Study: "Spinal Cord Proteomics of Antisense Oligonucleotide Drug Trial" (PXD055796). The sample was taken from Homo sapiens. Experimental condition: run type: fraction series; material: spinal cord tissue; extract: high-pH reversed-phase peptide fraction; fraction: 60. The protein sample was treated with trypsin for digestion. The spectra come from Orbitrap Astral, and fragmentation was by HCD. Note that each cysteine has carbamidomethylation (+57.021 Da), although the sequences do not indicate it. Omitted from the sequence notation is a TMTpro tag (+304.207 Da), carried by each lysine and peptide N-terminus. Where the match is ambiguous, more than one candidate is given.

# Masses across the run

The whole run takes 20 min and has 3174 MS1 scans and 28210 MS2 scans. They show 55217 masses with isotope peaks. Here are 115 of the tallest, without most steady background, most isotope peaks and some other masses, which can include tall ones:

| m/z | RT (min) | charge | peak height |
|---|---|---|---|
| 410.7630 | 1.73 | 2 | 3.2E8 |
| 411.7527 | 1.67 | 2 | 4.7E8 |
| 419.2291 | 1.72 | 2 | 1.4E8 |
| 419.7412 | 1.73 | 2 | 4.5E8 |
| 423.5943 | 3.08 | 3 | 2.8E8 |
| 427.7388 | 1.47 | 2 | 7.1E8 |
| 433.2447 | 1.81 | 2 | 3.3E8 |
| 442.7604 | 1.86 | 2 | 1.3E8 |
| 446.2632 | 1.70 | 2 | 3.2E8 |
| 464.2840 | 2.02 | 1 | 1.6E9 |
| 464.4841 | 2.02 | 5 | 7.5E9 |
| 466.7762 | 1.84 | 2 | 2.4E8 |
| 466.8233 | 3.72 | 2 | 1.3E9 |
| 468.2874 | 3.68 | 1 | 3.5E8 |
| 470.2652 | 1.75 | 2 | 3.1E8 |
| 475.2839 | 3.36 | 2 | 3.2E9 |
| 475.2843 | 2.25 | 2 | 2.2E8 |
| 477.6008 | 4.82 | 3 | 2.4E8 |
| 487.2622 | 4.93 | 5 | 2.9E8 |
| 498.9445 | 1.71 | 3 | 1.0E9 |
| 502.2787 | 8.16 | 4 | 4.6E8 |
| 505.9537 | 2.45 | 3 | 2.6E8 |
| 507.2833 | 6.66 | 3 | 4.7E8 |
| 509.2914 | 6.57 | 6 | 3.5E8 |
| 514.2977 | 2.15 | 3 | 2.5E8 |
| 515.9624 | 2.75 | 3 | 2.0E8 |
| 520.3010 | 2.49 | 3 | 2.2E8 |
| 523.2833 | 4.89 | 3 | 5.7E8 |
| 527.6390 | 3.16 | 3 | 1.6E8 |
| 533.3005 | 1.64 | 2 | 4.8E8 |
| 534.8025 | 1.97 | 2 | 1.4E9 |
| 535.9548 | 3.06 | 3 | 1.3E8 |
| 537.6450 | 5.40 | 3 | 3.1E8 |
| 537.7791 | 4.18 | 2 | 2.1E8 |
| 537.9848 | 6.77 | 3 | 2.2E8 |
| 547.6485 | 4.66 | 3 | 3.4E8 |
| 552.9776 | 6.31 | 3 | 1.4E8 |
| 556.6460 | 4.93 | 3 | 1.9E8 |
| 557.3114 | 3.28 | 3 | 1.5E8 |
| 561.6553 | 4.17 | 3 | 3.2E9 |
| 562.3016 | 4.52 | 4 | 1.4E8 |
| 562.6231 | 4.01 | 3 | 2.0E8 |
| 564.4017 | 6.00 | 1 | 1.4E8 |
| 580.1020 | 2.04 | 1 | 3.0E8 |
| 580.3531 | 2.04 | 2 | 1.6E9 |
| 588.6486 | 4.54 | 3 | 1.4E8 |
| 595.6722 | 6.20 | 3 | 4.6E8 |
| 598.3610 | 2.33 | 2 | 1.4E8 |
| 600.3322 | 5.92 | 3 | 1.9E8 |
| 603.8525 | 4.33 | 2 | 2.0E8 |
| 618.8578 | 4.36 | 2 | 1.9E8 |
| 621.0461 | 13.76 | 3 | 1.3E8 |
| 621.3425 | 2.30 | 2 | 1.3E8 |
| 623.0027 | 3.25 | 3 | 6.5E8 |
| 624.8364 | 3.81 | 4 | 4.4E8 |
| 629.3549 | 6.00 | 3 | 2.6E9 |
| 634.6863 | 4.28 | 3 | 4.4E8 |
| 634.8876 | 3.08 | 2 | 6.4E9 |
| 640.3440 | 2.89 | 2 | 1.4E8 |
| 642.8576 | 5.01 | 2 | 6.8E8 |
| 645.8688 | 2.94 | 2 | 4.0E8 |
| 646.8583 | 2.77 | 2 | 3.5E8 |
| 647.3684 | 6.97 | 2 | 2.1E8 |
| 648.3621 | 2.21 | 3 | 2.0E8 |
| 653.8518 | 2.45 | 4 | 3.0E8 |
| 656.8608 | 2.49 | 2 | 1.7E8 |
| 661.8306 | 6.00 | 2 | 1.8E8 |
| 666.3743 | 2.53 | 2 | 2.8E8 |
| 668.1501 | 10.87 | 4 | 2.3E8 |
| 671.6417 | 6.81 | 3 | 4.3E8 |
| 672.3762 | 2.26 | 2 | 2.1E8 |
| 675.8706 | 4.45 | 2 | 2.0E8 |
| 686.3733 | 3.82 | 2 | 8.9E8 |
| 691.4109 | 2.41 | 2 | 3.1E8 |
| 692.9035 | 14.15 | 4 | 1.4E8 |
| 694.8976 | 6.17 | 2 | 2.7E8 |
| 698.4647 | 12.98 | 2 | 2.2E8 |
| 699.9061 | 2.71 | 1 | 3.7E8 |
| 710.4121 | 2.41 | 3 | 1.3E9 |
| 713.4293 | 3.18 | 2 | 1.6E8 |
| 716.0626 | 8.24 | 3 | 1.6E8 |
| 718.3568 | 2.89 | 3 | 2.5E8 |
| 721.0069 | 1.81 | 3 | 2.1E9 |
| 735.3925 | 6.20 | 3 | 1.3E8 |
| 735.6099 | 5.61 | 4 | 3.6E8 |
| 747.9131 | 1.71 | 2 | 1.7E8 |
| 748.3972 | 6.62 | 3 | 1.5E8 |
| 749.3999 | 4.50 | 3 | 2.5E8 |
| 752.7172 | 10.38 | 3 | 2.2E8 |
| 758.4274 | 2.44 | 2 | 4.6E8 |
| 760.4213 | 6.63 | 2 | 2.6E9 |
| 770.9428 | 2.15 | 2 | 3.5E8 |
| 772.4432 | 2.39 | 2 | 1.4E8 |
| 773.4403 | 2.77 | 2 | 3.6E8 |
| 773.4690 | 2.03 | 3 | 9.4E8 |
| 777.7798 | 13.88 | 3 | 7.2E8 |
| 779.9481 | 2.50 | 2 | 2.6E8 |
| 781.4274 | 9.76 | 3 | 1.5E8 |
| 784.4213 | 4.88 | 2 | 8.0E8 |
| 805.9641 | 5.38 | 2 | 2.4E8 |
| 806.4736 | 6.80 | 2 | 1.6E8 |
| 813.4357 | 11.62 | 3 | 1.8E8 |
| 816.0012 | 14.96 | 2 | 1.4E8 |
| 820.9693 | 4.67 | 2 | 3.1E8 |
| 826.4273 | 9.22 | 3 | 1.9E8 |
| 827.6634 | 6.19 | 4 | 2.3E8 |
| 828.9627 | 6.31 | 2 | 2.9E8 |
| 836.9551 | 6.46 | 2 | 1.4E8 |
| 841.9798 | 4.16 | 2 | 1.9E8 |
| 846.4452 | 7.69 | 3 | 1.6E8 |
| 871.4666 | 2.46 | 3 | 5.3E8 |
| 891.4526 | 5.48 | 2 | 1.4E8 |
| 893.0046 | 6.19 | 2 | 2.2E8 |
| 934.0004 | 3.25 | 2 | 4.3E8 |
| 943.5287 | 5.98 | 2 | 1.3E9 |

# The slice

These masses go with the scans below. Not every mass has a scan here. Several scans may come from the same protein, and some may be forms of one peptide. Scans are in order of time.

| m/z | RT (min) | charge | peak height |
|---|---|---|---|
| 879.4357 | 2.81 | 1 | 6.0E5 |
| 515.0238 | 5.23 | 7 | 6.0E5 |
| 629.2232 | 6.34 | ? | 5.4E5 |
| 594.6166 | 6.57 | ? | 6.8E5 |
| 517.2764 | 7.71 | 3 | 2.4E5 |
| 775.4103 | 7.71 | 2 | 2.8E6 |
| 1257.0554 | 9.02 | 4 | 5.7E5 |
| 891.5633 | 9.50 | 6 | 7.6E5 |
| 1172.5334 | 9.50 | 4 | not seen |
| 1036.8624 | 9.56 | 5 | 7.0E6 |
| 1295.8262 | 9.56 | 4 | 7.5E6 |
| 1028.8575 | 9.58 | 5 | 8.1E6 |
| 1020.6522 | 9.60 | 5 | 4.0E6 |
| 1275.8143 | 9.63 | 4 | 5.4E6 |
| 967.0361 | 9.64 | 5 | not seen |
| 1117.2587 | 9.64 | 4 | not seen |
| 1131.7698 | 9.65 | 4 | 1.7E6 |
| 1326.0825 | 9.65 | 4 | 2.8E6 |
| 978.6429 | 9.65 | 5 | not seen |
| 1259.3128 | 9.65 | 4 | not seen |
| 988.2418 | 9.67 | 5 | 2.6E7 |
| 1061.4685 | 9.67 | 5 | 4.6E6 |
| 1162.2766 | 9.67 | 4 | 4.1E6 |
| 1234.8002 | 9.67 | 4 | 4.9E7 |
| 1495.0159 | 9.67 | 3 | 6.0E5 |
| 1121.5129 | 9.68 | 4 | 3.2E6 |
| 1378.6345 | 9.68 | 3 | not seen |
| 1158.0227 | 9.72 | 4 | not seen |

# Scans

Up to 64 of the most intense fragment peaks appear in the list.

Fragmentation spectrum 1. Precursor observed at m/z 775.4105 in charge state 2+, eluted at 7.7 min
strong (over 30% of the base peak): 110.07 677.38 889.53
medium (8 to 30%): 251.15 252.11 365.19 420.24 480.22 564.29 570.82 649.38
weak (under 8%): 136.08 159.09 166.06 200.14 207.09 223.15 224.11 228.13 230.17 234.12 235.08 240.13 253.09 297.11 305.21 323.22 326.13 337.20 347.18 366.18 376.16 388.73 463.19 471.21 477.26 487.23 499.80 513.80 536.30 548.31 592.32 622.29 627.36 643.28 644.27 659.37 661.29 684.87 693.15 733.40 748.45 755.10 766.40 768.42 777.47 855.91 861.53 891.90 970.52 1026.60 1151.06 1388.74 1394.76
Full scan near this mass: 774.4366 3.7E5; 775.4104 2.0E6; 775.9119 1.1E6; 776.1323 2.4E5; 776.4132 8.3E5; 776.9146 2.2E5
Likeliest peptide: DGSIVIHNLDY, probability 99%
Source protein: Myelin protein P0 (MPZ, P25189)
Fragment ions: 110.07 H immonium, 136.08 Y immonium, 200.14 int(NL-CO), 223.15 int(IH-CO), 224.11 int(HN-CO), 228.13 int(NL), 251.15 int(IH), 252.11 int(HN), 297.11 y2, 305.21 intact tag, 365.19 int(IHN), 420.24 b1, 477.26 b2, 480.22 int(HNLD), 513.80 b7 2+, 536.30 a3, 564.29 b3, 570.82 b8 2+, 627.36 b9 2+, 643.28 y5-H2O, 644.27 y5-NH3, 649.38 a4, 659.37 b4-H2O, 661.29 y5, 677.38 b4, 684.87 b10 2+, 766.40 precursor-H2O 2+, 861.53 a6, 889.53 b6, 1026.60 b7

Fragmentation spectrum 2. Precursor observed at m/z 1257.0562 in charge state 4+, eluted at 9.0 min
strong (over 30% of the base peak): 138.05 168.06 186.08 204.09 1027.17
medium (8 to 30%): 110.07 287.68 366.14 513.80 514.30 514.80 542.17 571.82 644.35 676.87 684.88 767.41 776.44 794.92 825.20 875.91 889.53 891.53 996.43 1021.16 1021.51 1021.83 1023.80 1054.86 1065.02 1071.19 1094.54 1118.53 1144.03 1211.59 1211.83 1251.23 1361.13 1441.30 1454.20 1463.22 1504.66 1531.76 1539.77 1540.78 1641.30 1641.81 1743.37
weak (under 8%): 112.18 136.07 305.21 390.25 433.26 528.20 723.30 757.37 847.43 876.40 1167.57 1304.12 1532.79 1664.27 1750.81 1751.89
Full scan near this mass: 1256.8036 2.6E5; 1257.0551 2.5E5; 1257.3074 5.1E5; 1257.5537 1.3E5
Likeliest peptide: unidentified

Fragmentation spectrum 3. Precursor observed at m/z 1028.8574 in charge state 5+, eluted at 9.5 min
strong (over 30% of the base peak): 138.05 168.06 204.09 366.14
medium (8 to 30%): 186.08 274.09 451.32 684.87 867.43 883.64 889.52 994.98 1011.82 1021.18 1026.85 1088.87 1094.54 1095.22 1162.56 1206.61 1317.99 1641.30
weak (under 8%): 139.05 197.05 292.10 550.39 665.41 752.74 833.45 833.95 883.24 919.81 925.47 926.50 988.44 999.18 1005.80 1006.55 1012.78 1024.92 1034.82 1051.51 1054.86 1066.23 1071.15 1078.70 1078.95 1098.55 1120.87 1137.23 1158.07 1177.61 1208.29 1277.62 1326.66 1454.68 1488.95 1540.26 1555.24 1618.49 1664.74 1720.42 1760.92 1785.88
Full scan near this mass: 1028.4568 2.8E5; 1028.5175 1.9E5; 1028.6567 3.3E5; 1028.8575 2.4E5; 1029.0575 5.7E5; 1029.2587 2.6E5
Likeliest peptide: DGSIVIHNLDYSDNGTFTCDVK carrying about 2061 Da of N-glycan of unsettled composition, taking the precursor as the M+1 isotope peak, probability 90%
Source protein: Myelin protein P0 (MPZ, P25189)
Fragment ions: 138.05 HexNAc fragment oxonium, 168.06 HexNAc-2H2O oxonium, 186.08 HexNAc-H2O oxonium, 204.09 HexNAc oxonium, 366.14 HexHexNAc oxonium, 451.32 y1, 550.39 y2, 665.41 y3, 684.87 b10 2+, 867.43 b13 2+, 889.52 b6, 926.50 y5, 994.98 b16-NH3 2+, 1026.85 Y0 3+, 1094.54 Y1 3+, 1641.30 Y1 2+

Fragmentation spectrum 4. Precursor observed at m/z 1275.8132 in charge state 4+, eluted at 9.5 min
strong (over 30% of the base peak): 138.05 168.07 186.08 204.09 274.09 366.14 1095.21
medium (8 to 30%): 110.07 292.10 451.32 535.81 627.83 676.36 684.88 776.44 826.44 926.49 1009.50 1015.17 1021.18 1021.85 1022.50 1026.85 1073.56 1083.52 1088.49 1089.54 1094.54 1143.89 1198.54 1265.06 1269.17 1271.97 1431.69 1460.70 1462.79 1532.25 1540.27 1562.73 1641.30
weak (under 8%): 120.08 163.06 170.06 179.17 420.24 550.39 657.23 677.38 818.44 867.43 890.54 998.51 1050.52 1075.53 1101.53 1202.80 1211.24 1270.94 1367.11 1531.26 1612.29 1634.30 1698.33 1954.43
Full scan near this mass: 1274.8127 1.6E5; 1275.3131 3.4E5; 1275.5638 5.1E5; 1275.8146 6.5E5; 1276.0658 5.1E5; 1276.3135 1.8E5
Likeliest peptide: DGSIVIHNLDYSDNGTFTCDVK, glycosylated (about 2020 Da of glycan, composition uncertain), taking the precursor as the M+2 isotope peak, probability 90%
Source protein: Myelin protein P0 (MPZ, P25189)
Fragment ions: 110.07 H immonium, 120.08 F immonium, 138.05 HexNAc fragment oxonium, 168.07 HexNAc-2H2O oxonium, 186.08 HexNAc-H2O oxonium, 204.09 HexNAc oxonium, 366.14 HexHexNAc oxonium, 420.24 b1, 451.32 y1, 550.39 y2, 676.36 b10-NH3 2+, 677.38 b4, 684.88 b10 2+, 776.44 b5, 867.43 b13 2+, 926.49 y5, 1026.85 Y0 3+, 1073.56 y6, 1094.54 Y1 3+, 1198.54 b19-H2O 2+, 1265.06 b20 2+, 1460.70 y10, 1641.30 Y1 2+

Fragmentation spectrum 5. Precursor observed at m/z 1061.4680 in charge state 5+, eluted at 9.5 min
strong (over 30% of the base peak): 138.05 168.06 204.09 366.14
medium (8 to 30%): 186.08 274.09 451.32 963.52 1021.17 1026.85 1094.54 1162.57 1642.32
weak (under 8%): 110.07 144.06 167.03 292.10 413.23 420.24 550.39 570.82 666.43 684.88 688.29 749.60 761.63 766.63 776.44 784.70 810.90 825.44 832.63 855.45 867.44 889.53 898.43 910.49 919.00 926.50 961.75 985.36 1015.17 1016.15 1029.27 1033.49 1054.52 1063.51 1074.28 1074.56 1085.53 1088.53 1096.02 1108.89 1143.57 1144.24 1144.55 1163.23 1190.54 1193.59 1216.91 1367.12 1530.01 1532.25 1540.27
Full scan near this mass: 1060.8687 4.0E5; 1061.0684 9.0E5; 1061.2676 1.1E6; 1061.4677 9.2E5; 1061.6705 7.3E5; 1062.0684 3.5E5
Likeliest peptide: DGSIVIHNLDYSDNGTFTCDVK, glycosylated (about 2223 Da of glycan, composition uncertain), taking the precursor as the M+2 isotope peak, probability 90%
Source protein: Myelin protein P0 (MPZ, P25189)
Fragment ions: 110.07 H immonium, 138.05 HexNAc fragment oxonium, 144.06 HexNAc fragment oxonium, 168.06 HexNAc-2H2O oxonium, 186.08 HexNAc-H2O oxonium, 204.09 HexNAc oxonium, 366.14 HexHexNAc oxonium, 413.23 y4 2+, 420.24 b1, 451.32 y1, 550.39 y2, 570.82 b8 2+, 684.88 b10 2+, 776.44 b5, 825.44 y4, 867.44 b13 2+, 889.53 b6, 926.50 y5, 1026.85 Y0 3+, 1094.54 Y1 3+

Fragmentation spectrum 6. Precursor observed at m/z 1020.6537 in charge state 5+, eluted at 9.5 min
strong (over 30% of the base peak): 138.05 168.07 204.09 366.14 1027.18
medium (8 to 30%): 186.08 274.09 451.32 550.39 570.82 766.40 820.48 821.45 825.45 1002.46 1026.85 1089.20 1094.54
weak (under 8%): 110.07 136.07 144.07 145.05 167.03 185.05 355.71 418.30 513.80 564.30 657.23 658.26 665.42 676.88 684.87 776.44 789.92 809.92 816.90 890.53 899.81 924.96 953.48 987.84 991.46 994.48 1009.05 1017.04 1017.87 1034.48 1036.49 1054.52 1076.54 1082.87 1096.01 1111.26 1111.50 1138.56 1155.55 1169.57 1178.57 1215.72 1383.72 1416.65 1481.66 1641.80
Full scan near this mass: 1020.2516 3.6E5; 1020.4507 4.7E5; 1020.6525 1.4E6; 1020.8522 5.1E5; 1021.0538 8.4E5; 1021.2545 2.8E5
Likeliest peptide: DGSIVIHNLDYSDNGTFTCDVK, glycosylated (about 2020 Da of glycan, composition uncertain), taking the precursor as the M+1 isotope peak, probability 90%
Source protein: Myelin protein P0 (MPZ, P25189)
Fragment ions: 110.07 H immonium, 136.07 Y immonium, 138.05 HexNAc fragment oxonium, 144.07 HexNAc fragment oxonium, 168.07 HexNAc-2H2O oxonium, 186.08 HexNAc-H2O oxonium, 204.09 HexNAc oxonium, 366.14 HexHexNAc oxonium, 451.32 y1, 513.80 b7 2+, 550.39 y2, 564.30 b3, 570.82 b8 2+, 665.42 y3, 684.87 b10 2+, 766.40 b11 2+, 776.44 b5, 809.92 b12 2+, 825.45 y4, 994.48 b16-H2O 2+, 1026.85 Y0 3+, 1094.54 Y1 3+

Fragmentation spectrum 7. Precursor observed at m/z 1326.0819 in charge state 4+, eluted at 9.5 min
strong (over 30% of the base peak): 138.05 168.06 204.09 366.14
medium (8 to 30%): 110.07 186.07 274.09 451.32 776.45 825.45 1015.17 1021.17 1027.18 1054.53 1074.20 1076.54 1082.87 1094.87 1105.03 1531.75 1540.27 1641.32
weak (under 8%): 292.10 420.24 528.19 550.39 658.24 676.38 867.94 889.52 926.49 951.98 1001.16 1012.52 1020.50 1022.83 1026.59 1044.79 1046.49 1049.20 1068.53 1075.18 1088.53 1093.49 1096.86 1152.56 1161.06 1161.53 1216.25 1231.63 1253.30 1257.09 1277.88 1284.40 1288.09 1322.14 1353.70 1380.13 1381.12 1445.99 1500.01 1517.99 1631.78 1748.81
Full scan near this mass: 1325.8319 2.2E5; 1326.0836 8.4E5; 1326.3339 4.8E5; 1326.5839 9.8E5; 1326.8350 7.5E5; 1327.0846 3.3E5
Likeliest peptide: DGSIVIHNLDYSDNGTFTCDVK plus an N-glycan near 2223 Da; its composition is open, probability 90%
Source protein: Myelin protein P0 (MPZ, P25189)
Fragment ions: 110.07 H immonium, 138.05 HexNAc fragment oxonium, 168.06 HexNAc-2H2O oxonium, 186.07 HexNAc-H2O oxonium, 204.09 HexNAc oxonium, 366.14 HexHexNAc oxonium, 420.24 b1, 451.32 y1, 528.19 Hex2HexNAc oxonium, 550.39 y2, 776.45 b5, 825.45 y4, 889.52 b6, 926.49 y5, 1026.59 b7, 1216.25 Y3 3+, 1231.63 y8, 1641.32 Y1 2+

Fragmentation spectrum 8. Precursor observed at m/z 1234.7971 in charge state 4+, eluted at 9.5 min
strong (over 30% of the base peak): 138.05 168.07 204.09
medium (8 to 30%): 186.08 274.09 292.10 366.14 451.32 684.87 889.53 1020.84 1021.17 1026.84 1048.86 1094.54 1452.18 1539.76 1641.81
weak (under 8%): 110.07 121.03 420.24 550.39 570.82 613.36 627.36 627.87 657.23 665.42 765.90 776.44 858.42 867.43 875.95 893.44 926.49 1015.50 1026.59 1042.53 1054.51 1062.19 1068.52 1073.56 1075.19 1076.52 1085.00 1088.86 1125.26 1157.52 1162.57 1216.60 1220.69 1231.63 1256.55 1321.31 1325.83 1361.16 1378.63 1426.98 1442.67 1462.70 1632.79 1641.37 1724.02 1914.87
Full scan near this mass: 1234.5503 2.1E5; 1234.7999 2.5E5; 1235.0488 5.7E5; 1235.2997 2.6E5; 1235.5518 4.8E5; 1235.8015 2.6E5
Likeliest peptide: DGSIVIHNLDYSDNGTFTCDVK, glycosylated (about 1858 Da of glycan, composition uncertain), probability 90%
Source protein: Myelin protein P0 (MPZ, P25189)
Fragment ions: 110.07 H immonium, 138.05 HexNAc fragment oxonium, 168.07 HexNAc-2H2O oxonium, 186.08 HexNAc-H2O oxonium, 204.09 HexNAc oxonium, 366.14 HexHexNAc oxonium, 420.24 b1, 451.32 y1, 550.39 y2, 570.82 b8 2+, 627.36 b9 2+, 665.42 y3, 684.87 b10 2+, 776.44 b5, 858.42 b13-H2O 2+, 867.43 b13 2+, 889.53 b6, 926.49 y5, 1026.59 b7, 1026.84 Y0 3+, 1068.52 b17-NH3 2+, 1073.56 y6, 1094.54 Y1 3+, 1231.63 y8, 1256.55 b20-NH3 2+, 1442.67 y10-H2O, 1539.76 Y0 2+

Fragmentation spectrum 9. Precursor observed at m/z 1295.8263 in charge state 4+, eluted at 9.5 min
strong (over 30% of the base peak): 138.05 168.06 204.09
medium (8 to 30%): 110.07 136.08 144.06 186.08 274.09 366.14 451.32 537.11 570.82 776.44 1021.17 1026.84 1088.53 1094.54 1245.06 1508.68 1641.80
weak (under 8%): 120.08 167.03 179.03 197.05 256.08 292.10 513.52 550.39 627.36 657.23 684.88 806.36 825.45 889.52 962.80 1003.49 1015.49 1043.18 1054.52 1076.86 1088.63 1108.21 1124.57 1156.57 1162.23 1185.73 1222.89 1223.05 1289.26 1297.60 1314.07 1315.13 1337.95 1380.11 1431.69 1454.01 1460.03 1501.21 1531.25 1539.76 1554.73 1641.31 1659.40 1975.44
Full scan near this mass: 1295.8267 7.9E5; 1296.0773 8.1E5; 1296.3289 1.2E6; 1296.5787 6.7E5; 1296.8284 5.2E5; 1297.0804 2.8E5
Likeliest peptide: DGSIVIHNLDYSDNGTFTCDVK with an N-glycan of about 2102 Da, composition not settled, probability 90%
Source protein: Myelin protein P0 (MPZ, P25189)
Fragment ions: 110.07 H immonium, 120.08 F immonium, 136.08 Y immonium, 138.05 HexNAc fragment oxonium, 144.06 HexNAc fragment oxonium, 168.06 HexNAc-2H2O oxonium, 186.08 HexNAc-H2O oxonium, 204.09 HexNAc oxonium, 366.14 HexHexNAc oxonium, 451.32 y1, 550.39 y2, 570.82 b8 2+, 627.36 b9 2+, 684.88 b10 2+, 776.44 b5, 825.45 y4, 889.52 b6, 1003.49 b16 2+, 1026.84 Y0 3+, 1094.54 Y1 3+, 1162.23 Y2 3+, 1539.76 Y0 2+, 1641.31 Y1 2+, 1641.80 Y1 2+ 13C

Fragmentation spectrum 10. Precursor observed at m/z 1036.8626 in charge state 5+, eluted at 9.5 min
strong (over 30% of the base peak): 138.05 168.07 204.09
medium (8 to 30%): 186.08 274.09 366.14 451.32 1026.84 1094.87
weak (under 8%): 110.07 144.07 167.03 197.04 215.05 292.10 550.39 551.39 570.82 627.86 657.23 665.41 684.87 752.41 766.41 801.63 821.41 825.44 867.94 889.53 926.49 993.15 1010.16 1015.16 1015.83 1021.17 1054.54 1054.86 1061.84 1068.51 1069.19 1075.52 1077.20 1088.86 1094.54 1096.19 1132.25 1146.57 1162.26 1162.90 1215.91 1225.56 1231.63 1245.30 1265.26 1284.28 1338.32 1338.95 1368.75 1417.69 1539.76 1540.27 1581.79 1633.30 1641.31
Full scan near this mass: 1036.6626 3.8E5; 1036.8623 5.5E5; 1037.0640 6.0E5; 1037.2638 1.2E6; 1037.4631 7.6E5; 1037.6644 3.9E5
Likeliest peptide: DGSIVIHNLDYSDNGTFTCDVK carrying about 2102 Da of N-glycan of unsettled composition, probability 90%
Source protein: Myelin protein P0 (MPZ, P25189)
Fragment ions: 110.07 H immonium, 138.05 HexNAc fragment oxonium, 144.07 HexNAc fragment oxonium, 168.07 HexNAc-2H2O oxonium, 186.08 HexNAc-H2O oxonium, 204.09 HexNAc oxonium, 366.14 HexHexNAc oxonium, 451.32 y1, 550.39 y2, 570.82 b8 2+, 665.41 y3, 684.87 b10 2+, 766.41 b11 2+, 825.44 y4, 889.53 b6, 926.49 y5, 1026.84 Y0 3+, 1068.51 b17-NH3 2+, 1094.54 Y1 3+, 1094.87 Y1 3+ 13C, 1231.63 y8, 1539.76 Y0 2+, 1641.31 Y1 2+

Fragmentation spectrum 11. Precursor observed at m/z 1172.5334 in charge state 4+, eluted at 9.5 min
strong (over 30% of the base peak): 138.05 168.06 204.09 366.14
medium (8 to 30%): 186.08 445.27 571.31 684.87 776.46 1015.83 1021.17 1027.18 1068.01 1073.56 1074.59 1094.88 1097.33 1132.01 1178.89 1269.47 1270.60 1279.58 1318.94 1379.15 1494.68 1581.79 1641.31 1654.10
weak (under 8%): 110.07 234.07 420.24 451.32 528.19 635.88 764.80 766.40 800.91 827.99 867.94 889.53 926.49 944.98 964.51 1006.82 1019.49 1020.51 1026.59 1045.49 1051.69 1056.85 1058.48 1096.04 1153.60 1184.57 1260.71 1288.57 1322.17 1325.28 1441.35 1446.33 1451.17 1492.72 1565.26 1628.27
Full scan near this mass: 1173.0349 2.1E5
Likeliest peptide: unassigned

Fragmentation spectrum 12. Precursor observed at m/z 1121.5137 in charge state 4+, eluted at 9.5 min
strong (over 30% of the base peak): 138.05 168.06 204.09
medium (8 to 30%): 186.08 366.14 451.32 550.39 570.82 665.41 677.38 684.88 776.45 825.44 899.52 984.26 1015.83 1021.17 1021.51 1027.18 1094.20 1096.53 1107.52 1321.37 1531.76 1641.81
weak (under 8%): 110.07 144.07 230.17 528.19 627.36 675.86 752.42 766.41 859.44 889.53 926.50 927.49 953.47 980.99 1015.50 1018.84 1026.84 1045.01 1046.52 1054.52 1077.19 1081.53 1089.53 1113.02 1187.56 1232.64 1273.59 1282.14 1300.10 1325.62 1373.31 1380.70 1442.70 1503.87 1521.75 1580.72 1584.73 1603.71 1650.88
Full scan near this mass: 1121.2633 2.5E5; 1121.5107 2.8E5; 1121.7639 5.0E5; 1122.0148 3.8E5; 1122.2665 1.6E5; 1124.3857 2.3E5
Likeliest peptide: no reliable match

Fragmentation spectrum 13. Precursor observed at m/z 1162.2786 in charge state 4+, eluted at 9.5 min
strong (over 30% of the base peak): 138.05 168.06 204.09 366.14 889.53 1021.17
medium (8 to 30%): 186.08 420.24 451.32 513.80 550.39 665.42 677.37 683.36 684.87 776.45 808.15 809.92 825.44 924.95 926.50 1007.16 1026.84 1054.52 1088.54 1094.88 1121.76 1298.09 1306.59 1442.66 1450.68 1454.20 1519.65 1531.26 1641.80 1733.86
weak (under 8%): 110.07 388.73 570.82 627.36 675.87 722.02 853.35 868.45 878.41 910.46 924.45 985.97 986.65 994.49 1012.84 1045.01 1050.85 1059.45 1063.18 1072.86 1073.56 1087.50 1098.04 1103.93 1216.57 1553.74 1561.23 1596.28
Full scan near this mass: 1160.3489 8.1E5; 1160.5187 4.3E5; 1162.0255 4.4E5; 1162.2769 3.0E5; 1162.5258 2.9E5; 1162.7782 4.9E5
Likeliest peptide: no reliable match

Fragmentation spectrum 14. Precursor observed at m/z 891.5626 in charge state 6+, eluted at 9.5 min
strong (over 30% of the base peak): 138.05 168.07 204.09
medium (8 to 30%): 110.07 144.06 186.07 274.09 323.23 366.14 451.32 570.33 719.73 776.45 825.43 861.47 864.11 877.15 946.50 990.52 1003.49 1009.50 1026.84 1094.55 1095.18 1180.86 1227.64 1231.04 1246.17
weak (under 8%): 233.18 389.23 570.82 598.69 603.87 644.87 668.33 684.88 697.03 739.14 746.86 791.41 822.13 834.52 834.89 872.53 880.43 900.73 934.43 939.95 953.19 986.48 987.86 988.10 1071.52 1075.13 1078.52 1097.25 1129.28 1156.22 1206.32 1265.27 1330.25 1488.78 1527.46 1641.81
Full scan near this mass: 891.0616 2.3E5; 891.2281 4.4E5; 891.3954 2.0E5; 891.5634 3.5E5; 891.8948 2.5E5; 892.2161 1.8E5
Likeliest peptide: DGSIVIHNLDYSDNGTFTCDVK plus an N-glycan near 2264 Da; its composition is open, taking the precursor as the M+2 isotope peak, probability 90%
Source protein: Myelin protein P0 (MPZ, P25189)
Fragment ions: 110.07 H immonium, 138.05 HexNAc fragment oxonium, 144.06 HexNAc fragment oxonium, 168.07 HexNAc-2H2O oxonium, 186.07 HexNAc-H2O oxonium, 204.09 HexNAc oxonium, 366.14 HexHexNAc oxonium, 451.32 y1, 570.82 b8 2+, 684.88 b10 2+, 776.45 b5, 1003.49 b16 2+, 1026.84 Y0 3+, 1094.55 Y1 3+

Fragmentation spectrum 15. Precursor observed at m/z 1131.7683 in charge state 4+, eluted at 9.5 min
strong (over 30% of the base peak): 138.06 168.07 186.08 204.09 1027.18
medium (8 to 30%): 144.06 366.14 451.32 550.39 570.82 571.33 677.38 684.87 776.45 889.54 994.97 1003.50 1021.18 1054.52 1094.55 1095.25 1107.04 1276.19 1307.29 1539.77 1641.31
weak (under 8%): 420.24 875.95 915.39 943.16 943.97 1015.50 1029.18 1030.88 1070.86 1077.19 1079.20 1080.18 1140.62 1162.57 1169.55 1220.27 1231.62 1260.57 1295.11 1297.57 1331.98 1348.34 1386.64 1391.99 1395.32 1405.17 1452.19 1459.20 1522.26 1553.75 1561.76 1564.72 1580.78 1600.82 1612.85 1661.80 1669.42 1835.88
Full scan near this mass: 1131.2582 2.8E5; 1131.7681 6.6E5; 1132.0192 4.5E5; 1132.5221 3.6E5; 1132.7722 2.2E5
Likeliest peptide: DGSIVIHNLDYSDNGTFTCDVK plus an N-glycan near 1445 Da; its composition is open, taking the precursor as the M+1 isotope peak, probability 90%
Source protein: Myelin protein P0 (MPZ, P25189)
Fragment ions: 138.06 HexNAc fragment oxonium, 144.06 HexNAc fragment oxonium, 168.07 HexNAc-2H2O oxonium, 186.08 HexNAc-H2O oxonium, 204.09 HexNAc oxonium, 366.14 HexHexNAc oxonium, 420.24 b1, 451.32 y1, 550.39 y2, 570.82 b8 2+, 677.38 b4, 684.87 b10 2+, 776.45 b5, 889.54 b6, 943.97 b15-H2O 2+, 994.97 b16-NH3 2+, 1003.50 b16 2+, 1094.55 Y1 3+, 1140.62 b8, 1231.62 y8, 1539.77 Y0 2+, 1600.82 b12-H2O, 1641.31 Y1 2+

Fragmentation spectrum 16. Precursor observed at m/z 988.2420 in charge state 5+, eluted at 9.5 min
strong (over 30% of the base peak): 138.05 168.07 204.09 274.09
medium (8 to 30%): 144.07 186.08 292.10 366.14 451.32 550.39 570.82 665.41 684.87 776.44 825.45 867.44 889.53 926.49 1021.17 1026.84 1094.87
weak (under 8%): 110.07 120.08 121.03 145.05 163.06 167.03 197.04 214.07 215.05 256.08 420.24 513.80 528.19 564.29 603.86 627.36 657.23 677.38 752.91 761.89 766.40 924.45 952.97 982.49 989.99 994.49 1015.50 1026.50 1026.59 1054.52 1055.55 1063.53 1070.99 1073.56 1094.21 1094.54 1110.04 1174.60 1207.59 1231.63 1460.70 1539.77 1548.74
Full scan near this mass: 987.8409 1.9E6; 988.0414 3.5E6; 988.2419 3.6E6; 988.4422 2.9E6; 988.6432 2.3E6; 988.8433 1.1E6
Likeliest peptide: DGSIVIHNLDYSDNGTFTCDVK, glycosylated (about 1858 Da of glycan, composition uncertain), taking the precursor as the M+1 isotope peak, probability 90%
Source protein: Myelin protein P0 (MPZ, P25189)
Fragment ions: 110.07 H immonium, 120.08 F immonium, 138.05 HexNAc fragment oxonium, 144.07 HexNAc fragment oxonium, 168.07 HexNAc-2H2O oxonium, 186.08 HexNAc-H2O oxonium, 204.09 HexNAc oxonium, 366.14 HexHexNAc oxonium, 420.24 b1, 451.32 y1, 513.80 b7 2+, 528.19 Hex2HexNAc oxonium, 550.39 y2, 564.29 b3, 570.82 b8 2+, 627.36 b9 2+, 665.41 y3, 677.38 b4, 684.87 b10 2+, 766.40 b11 2+, 776.44 b5, 825.45 y4, 867.44 b13 2+, 889.53 b6, 924.45 b14 2+, 926.49 y5, 952.97 b15 2+, 994.49 b16-H2O 2+, 1026.59 b7, 1026.84 Y0 3+, 1055.55 y6-H2O, 1073.56 y6, 1094.54 Y1 3+, 1094.87 Y1 3+ 13C, 1174.60 y7, 1231.63 y8, 1460.70 y10, 1539.77 Y0 2+

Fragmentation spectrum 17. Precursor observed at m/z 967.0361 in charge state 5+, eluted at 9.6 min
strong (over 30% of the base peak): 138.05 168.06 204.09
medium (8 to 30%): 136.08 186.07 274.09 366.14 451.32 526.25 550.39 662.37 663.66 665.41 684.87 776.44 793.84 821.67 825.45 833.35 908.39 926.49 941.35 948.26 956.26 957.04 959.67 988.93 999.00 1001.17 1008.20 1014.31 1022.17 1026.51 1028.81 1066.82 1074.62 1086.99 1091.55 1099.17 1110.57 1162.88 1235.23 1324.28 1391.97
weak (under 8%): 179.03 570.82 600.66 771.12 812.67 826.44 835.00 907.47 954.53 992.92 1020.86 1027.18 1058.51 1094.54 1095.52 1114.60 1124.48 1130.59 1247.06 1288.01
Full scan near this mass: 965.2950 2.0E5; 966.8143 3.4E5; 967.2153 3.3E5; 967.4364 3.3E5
Likeliest peptide: DGSIVIHNLDYSDN(HexNAc4Hex4NeuAc1)GTFTCDVK with an M+1 precursor, probability 90%
Source protein: Myelin protein P0 (MPZ, P25189)
Fragment ions: 136.08 Y immonium, 138.05 HexNAc fragment oxonium, 168.06 HexNAc-2H2O oxonium, 186.07 HexNAc-H2O oxonium, 204.09 HexNAc oxonium, 274.09 NeuAc-H2O oxonium, 366.14 HexHexNAc oxonium, 451.32 y1, 550.39 y2, 570.82 b8 2+, 665.41 y3, 684.87 b10 2+, 776.44 b5, 825.45 y4, 926.49 y5, 1086.99 y16-NH3 2+, 1094.54 Y1 3+, 1095.52 y16 2+, 1324.28 Y5 3+

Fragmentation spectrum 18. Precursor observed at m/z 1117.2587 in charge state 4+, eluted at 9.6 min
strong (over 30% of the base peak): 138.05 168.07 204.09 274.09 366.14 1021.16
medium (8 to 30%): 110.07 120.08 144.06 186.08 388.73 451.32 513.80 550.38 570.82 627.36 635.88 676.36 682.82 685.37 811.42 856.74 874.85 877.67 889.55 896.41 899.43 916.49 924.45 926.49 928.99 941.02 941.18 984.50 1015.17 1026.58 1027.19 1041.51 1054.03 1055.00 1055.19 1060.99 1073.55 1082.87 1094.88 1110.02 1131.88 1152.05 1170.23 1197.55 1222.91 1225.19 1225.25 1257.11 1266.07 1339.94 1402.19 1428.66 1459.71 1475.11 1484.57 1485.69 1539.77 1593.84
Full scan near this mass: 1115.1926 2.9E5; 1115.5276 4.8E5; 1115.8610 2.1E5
Likeliest peptide: unknown

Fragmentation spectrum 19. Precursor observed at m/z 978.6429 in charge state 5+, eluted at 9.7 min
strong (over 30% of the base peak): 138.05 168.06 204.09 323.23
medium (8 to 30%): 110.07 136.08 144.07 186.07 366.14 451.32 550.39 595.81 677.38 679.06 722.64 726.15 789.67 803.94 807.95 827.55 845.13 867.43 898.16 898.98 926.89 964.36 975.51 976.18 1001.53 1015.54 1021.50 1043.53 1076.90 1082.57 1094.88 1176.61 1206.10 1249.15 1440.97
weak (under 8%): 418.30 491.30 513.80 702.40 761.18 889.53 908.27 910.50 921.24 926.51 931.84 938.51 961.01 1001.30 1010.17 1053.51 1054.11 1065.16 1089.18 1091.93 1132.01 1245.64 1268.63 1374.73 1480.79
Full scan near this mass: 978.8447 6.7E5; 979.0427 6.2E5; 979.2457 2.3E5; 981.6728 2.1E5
Likeliest peptide: none found

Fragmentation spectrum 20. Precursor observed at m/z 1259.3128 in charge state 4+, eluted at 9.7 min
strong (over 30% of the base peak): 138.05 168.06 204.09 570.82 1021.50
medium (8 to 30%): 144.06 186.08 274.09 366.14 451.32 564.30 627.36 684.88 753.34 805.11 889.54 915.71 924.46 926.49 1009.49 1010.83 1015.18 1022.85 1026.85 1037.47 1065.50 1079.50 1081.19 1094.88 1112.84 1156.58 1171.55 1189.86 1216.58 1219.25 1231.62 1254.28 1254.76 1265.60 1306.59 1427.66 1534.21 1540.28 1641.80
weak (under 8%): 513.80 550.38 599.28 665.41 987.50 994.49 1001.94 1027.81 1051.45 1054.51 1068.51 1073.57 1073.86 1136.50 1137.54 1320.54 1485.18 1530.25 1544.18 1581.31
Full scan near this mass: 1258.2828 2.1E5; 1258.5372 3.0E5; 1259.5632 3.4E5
Likeliest peptide: no reliable match

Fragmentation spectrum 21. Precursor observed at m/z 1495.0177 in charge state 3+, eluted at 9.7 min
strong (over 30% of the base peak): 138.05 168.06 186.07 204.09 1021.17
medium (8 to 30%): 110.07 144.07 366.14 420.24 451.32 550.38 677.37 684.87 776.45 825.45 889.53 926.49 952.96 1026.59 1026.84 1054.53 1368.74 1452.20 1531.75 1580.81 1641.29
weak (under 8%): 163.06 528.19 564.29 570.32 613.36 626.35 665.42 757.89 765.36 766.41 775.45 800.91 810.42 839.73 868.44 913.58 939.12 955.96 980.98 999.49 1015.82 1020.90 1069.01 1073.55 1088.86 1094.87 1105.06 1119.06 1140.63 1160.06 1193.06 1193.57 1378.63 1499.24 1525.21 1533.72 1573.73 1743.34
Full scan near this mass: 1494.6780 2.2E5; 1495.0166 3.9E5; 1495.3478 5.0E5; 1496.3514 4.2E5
Likeliest peptide: DGSIVIHNLDYSDN(HexNAc3Hex4Fuc1)GTFTCDVK with an M+1 precursor, probability 90%
Source protein: Myelin protein P0 (MPZ, P25189)
Fragment ions: 110.07 H immonium, 138.05 HexNAc fragment oxonium, 144.07 HexNAc fragment oxonium, 168.06 HexNAc-2H2O oxonium, 186.07 HexNAc-H2O oxonium, 204.09 HexNAc oxonium, 366.14 HexHexNAc oxonium, 420.24 b1, 451.32 y1, 528.19 Hex2HexNAc oxonium, 550.38 y2, 564.29 b3, 665.42 y3, 677.37 b4, 684.87 b10 2+, 757.89 b11-NH3 2+, 765.36 y11-H2O 2+, 766.41 b11 2+, 776.45 b5, 800.91 b12-H2O 2+, 825.45 y4, 889.53 b6, 926.49 y5, 952.96 b15 2+, 1026.59 b7, 1026.84 Y0 3+, 1073.55 y6, 1140.63 b8, 1193.06 y18-NH3 2+, 1193.57 y18-NH3 2+ 13C, 1368.74 b10, 1641.29 Y1 2+

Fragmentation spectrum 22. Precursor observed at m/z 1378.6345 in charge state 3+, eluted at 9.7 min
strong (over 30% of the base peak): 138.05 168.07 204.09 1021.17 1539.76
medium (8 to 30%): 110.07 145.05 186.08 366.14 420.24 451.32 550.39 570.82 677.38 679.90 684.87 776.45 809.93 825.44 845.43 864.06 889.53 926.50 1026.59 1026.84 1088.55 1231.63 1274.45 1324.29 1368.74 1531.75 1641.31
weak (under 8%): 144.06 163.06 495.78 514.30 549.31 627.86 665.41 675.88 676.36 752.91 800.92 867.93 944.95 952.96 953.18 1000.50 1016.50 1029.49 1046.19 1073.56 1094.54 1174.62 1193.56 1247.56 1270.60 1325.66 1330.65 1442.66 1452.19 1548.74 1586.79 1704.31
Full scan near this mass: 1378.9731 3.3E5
Likeliest peptide: DGSIVIHNLDYSDN(HexNAc2Hex4)GTFTCDVK with an M+1 precursor, probability 90%
Source protein: Myelin protein P0 (MPZ, P25189)
Fragment ions: 110.07 H immonium, 138.05 HexNAc fragment oxonium, 144.06 HexNAc fragment oxonium, 168.07 HexNAc-2H2O oxonium, 186.08 HexNAc-H2O oxonium, 204.09 HexNAc oxonium, 366.14 HexHexNAc oxonium, 420.24 b1, 451.32 y1, 550.39 y2, 570.82 b8 2+, 665.41 y3, 675.88 b10-H2O 2+, 676.36 b10-NH3 2+, 677.38 b4, 684.87 b10 2+, 776.45 b5, 800.92 b12-H2O 2+, 809.93 b12 2+, 825.44 y4, 889.53 b6, 926.50 y5, 952.96 b15 2+, 1026.59 b7, 1026.84 Y0 3+, 1073.56 y6, 1094.54 Y1 3+, 1174.62 y7, 1231.63 y8, 1324.29 Y5 3+, 1368.74 b10, 1442.66 y10-H2O, 1539.76 Y0 2+, 1641.31 Y1 2+

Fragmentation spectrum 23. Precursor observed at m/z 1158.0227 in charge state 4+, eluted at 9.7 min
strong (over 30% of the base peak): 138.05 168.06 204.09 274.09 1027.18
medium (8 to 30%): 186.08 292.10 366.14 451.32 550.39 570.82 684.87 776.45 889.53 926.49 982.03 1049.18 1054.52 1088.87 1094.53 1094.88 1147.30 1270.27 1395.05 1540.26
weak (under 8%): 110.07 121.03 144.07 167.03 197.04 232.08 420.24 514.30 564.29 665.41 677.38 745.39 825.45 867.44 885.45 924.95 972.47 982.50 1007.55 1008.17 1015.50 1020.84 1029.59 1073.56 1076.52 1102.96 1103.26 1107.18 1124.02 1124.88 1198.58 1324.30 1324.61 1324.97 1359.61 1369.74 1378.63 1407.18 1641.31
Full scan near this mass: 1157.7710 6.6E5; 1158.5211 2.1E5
Likeliest peptide: DGSIVIHNLDYSDN(HexNAc3Hex4NeuAc1)GTFTCDVK with an M+2 precursor, probability 90%
Source protein: Myelin protein P0 (MPZ, P25189)
Fragment ions: 110.07 H immonium, 138.05 HexNAc fragment oxonium, 144.07 HexNAc fragment oxonium, 168.06 HexNAc-2H2O oxonium, 186.08 HexNAc-H2O oxonium, 204.09 HexNAc oxonium, 274.09 NeuAc-H2O oxonium, 292.10 NeuAc oxonium, 366.14 HexHexNAc oxonium, 420.24 b1, 451.32 y1, 550.39 y2, 564.29 b3, 570.82 b8 2+, 665.41 y3, 677.38 b4, 684.87 b10 2+, 776.45 b5, 825.45 y4, 867.44 b13 2+, 889.53 b6, 926.49 y5, 1073.56 y6, 1094.53 Y1 3+, 1270.27 Y4 3+, 1324.30 Y5 3+, 1641.31 Y1 2+

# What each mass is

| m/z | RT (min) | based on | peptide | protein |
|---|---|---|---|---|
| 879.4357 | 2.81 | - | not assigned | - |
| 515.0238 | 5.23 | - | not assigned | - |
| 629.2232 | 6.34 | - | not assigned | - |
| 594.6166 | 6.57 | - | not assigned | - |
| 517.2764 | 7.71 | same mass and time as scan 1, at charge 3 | DGSIVIHNLDY | MPZ |
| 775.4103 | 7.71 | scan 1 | DGSIVIHNLDY | MPZ |
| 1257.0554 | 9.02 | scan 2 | not assigned | - |
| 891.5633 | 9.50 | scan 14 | DGSIVIHNLDYSDNGTFTCDVK plus an N-glycan near 2264 Da; its composition is open, taking the precursor as the M+2 isotope peak | MPZ |
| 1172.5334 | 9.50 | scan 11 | not assigned | - |
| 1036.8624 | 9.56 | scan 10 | DGSIVIHNLDYSDNGTFTCDVK plus an N-glycan near 2102 Da; its composition is open | MPZ |
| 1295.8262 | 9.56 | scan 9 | DGSIVIHNLDYSDNGTFTCDVK, glycosylated (about 2102 Da of glycan, composition uncertain) | MPZ |
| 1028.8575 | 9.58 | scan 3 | DGSIVIHNLDYSDNGTFTCDVK, glycosylated (about 2061 Da of glycan, composition uncertain), taking the precursor as the M+1 isotope peak | MPZ |
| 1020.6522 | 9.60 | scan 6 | DGSIVIHNLDYSDNGTFTCDVK, glycosylated (about 2020 Da of glycan, composition uncertain), taking the precursor as the M+1 isotope peak | MPZ |
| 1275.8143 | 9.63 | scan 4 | DGSIVIHNLDYSDNGTFTCDVK carrying about 2020 Da of N-glycan of unsettled composition, taking the precursor as the M+2 isotope peak | MPZ |
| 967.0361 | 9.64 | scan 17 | DGSIVIHNLDYSDN(HexNAc4Hex4NeuAc1)GTFTCDVK with an M+1 precursor | MPZ |
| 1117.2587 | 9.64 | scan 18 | not assigned | - |
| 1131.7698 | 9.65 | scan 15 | DGSIVIHNLDYSDNGTFTCDVK with an N-glycan of about 1445 Da, composition not settled, taking the precursor as the M+1 isotope peak | MPZ |
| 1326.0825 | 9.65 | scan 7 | DGSIVIHNLDYSDNGTFTCDVK plus an N-glycan near 2223 Da; its composition is open | MPZ |
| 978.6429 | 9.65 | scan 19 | not assigned | - |
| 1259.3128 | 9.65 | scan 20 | not assigned | - |
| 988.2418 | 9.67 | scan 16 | DGSIVIHNLDYSDNGTFTCDVK, glycosylated (about 1858 Da of glycan, composition uncertain), taking the precursor as the M+1 isotope peak | MPZ |
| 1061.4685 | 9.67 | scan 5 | DGSIVIHNLDYSDNGTFTCDVK with an N-glycan of about 2223 Da, composition not settled, taking the precursor as the M+2 isotope peak | MPZ |
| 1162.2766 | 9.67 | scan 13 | not assigned | - |
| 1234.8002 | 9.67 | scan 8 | DGSIVIHNLDYSDNGTFTCDVK with an N-glycan of about 1858 Da, composition not settled | MPZ |
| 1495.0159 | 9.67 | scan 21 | DGSIVIHNLDYSDN(HexNAc3Hex4Fuc1)GTFTCDVK with an M+1 precursor | MPZ |
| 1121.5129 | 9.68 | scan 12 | not assigned | - |
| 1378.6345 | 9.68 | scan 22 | DGSIVIHNLDYSDN(HexNAc2Hex4)GTFTCDVK with an M+1 precursor | MPZ |
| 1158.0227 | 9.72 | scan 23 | DGSIVIHNLDYSDN(HexNAc3Hex4NeuAc1)GTFTCDVK with an M+2 precursor | MPZ |

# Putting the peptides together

- Scans 1, 3, 4, 5, 6, 7, 8, 9, 10, 14, 15, 16, 17, 21, 22 and 23: 2 peptides of Myelin protein P0 (MPZ, P25189). These scans cover residues 109-130 of its 248 residues.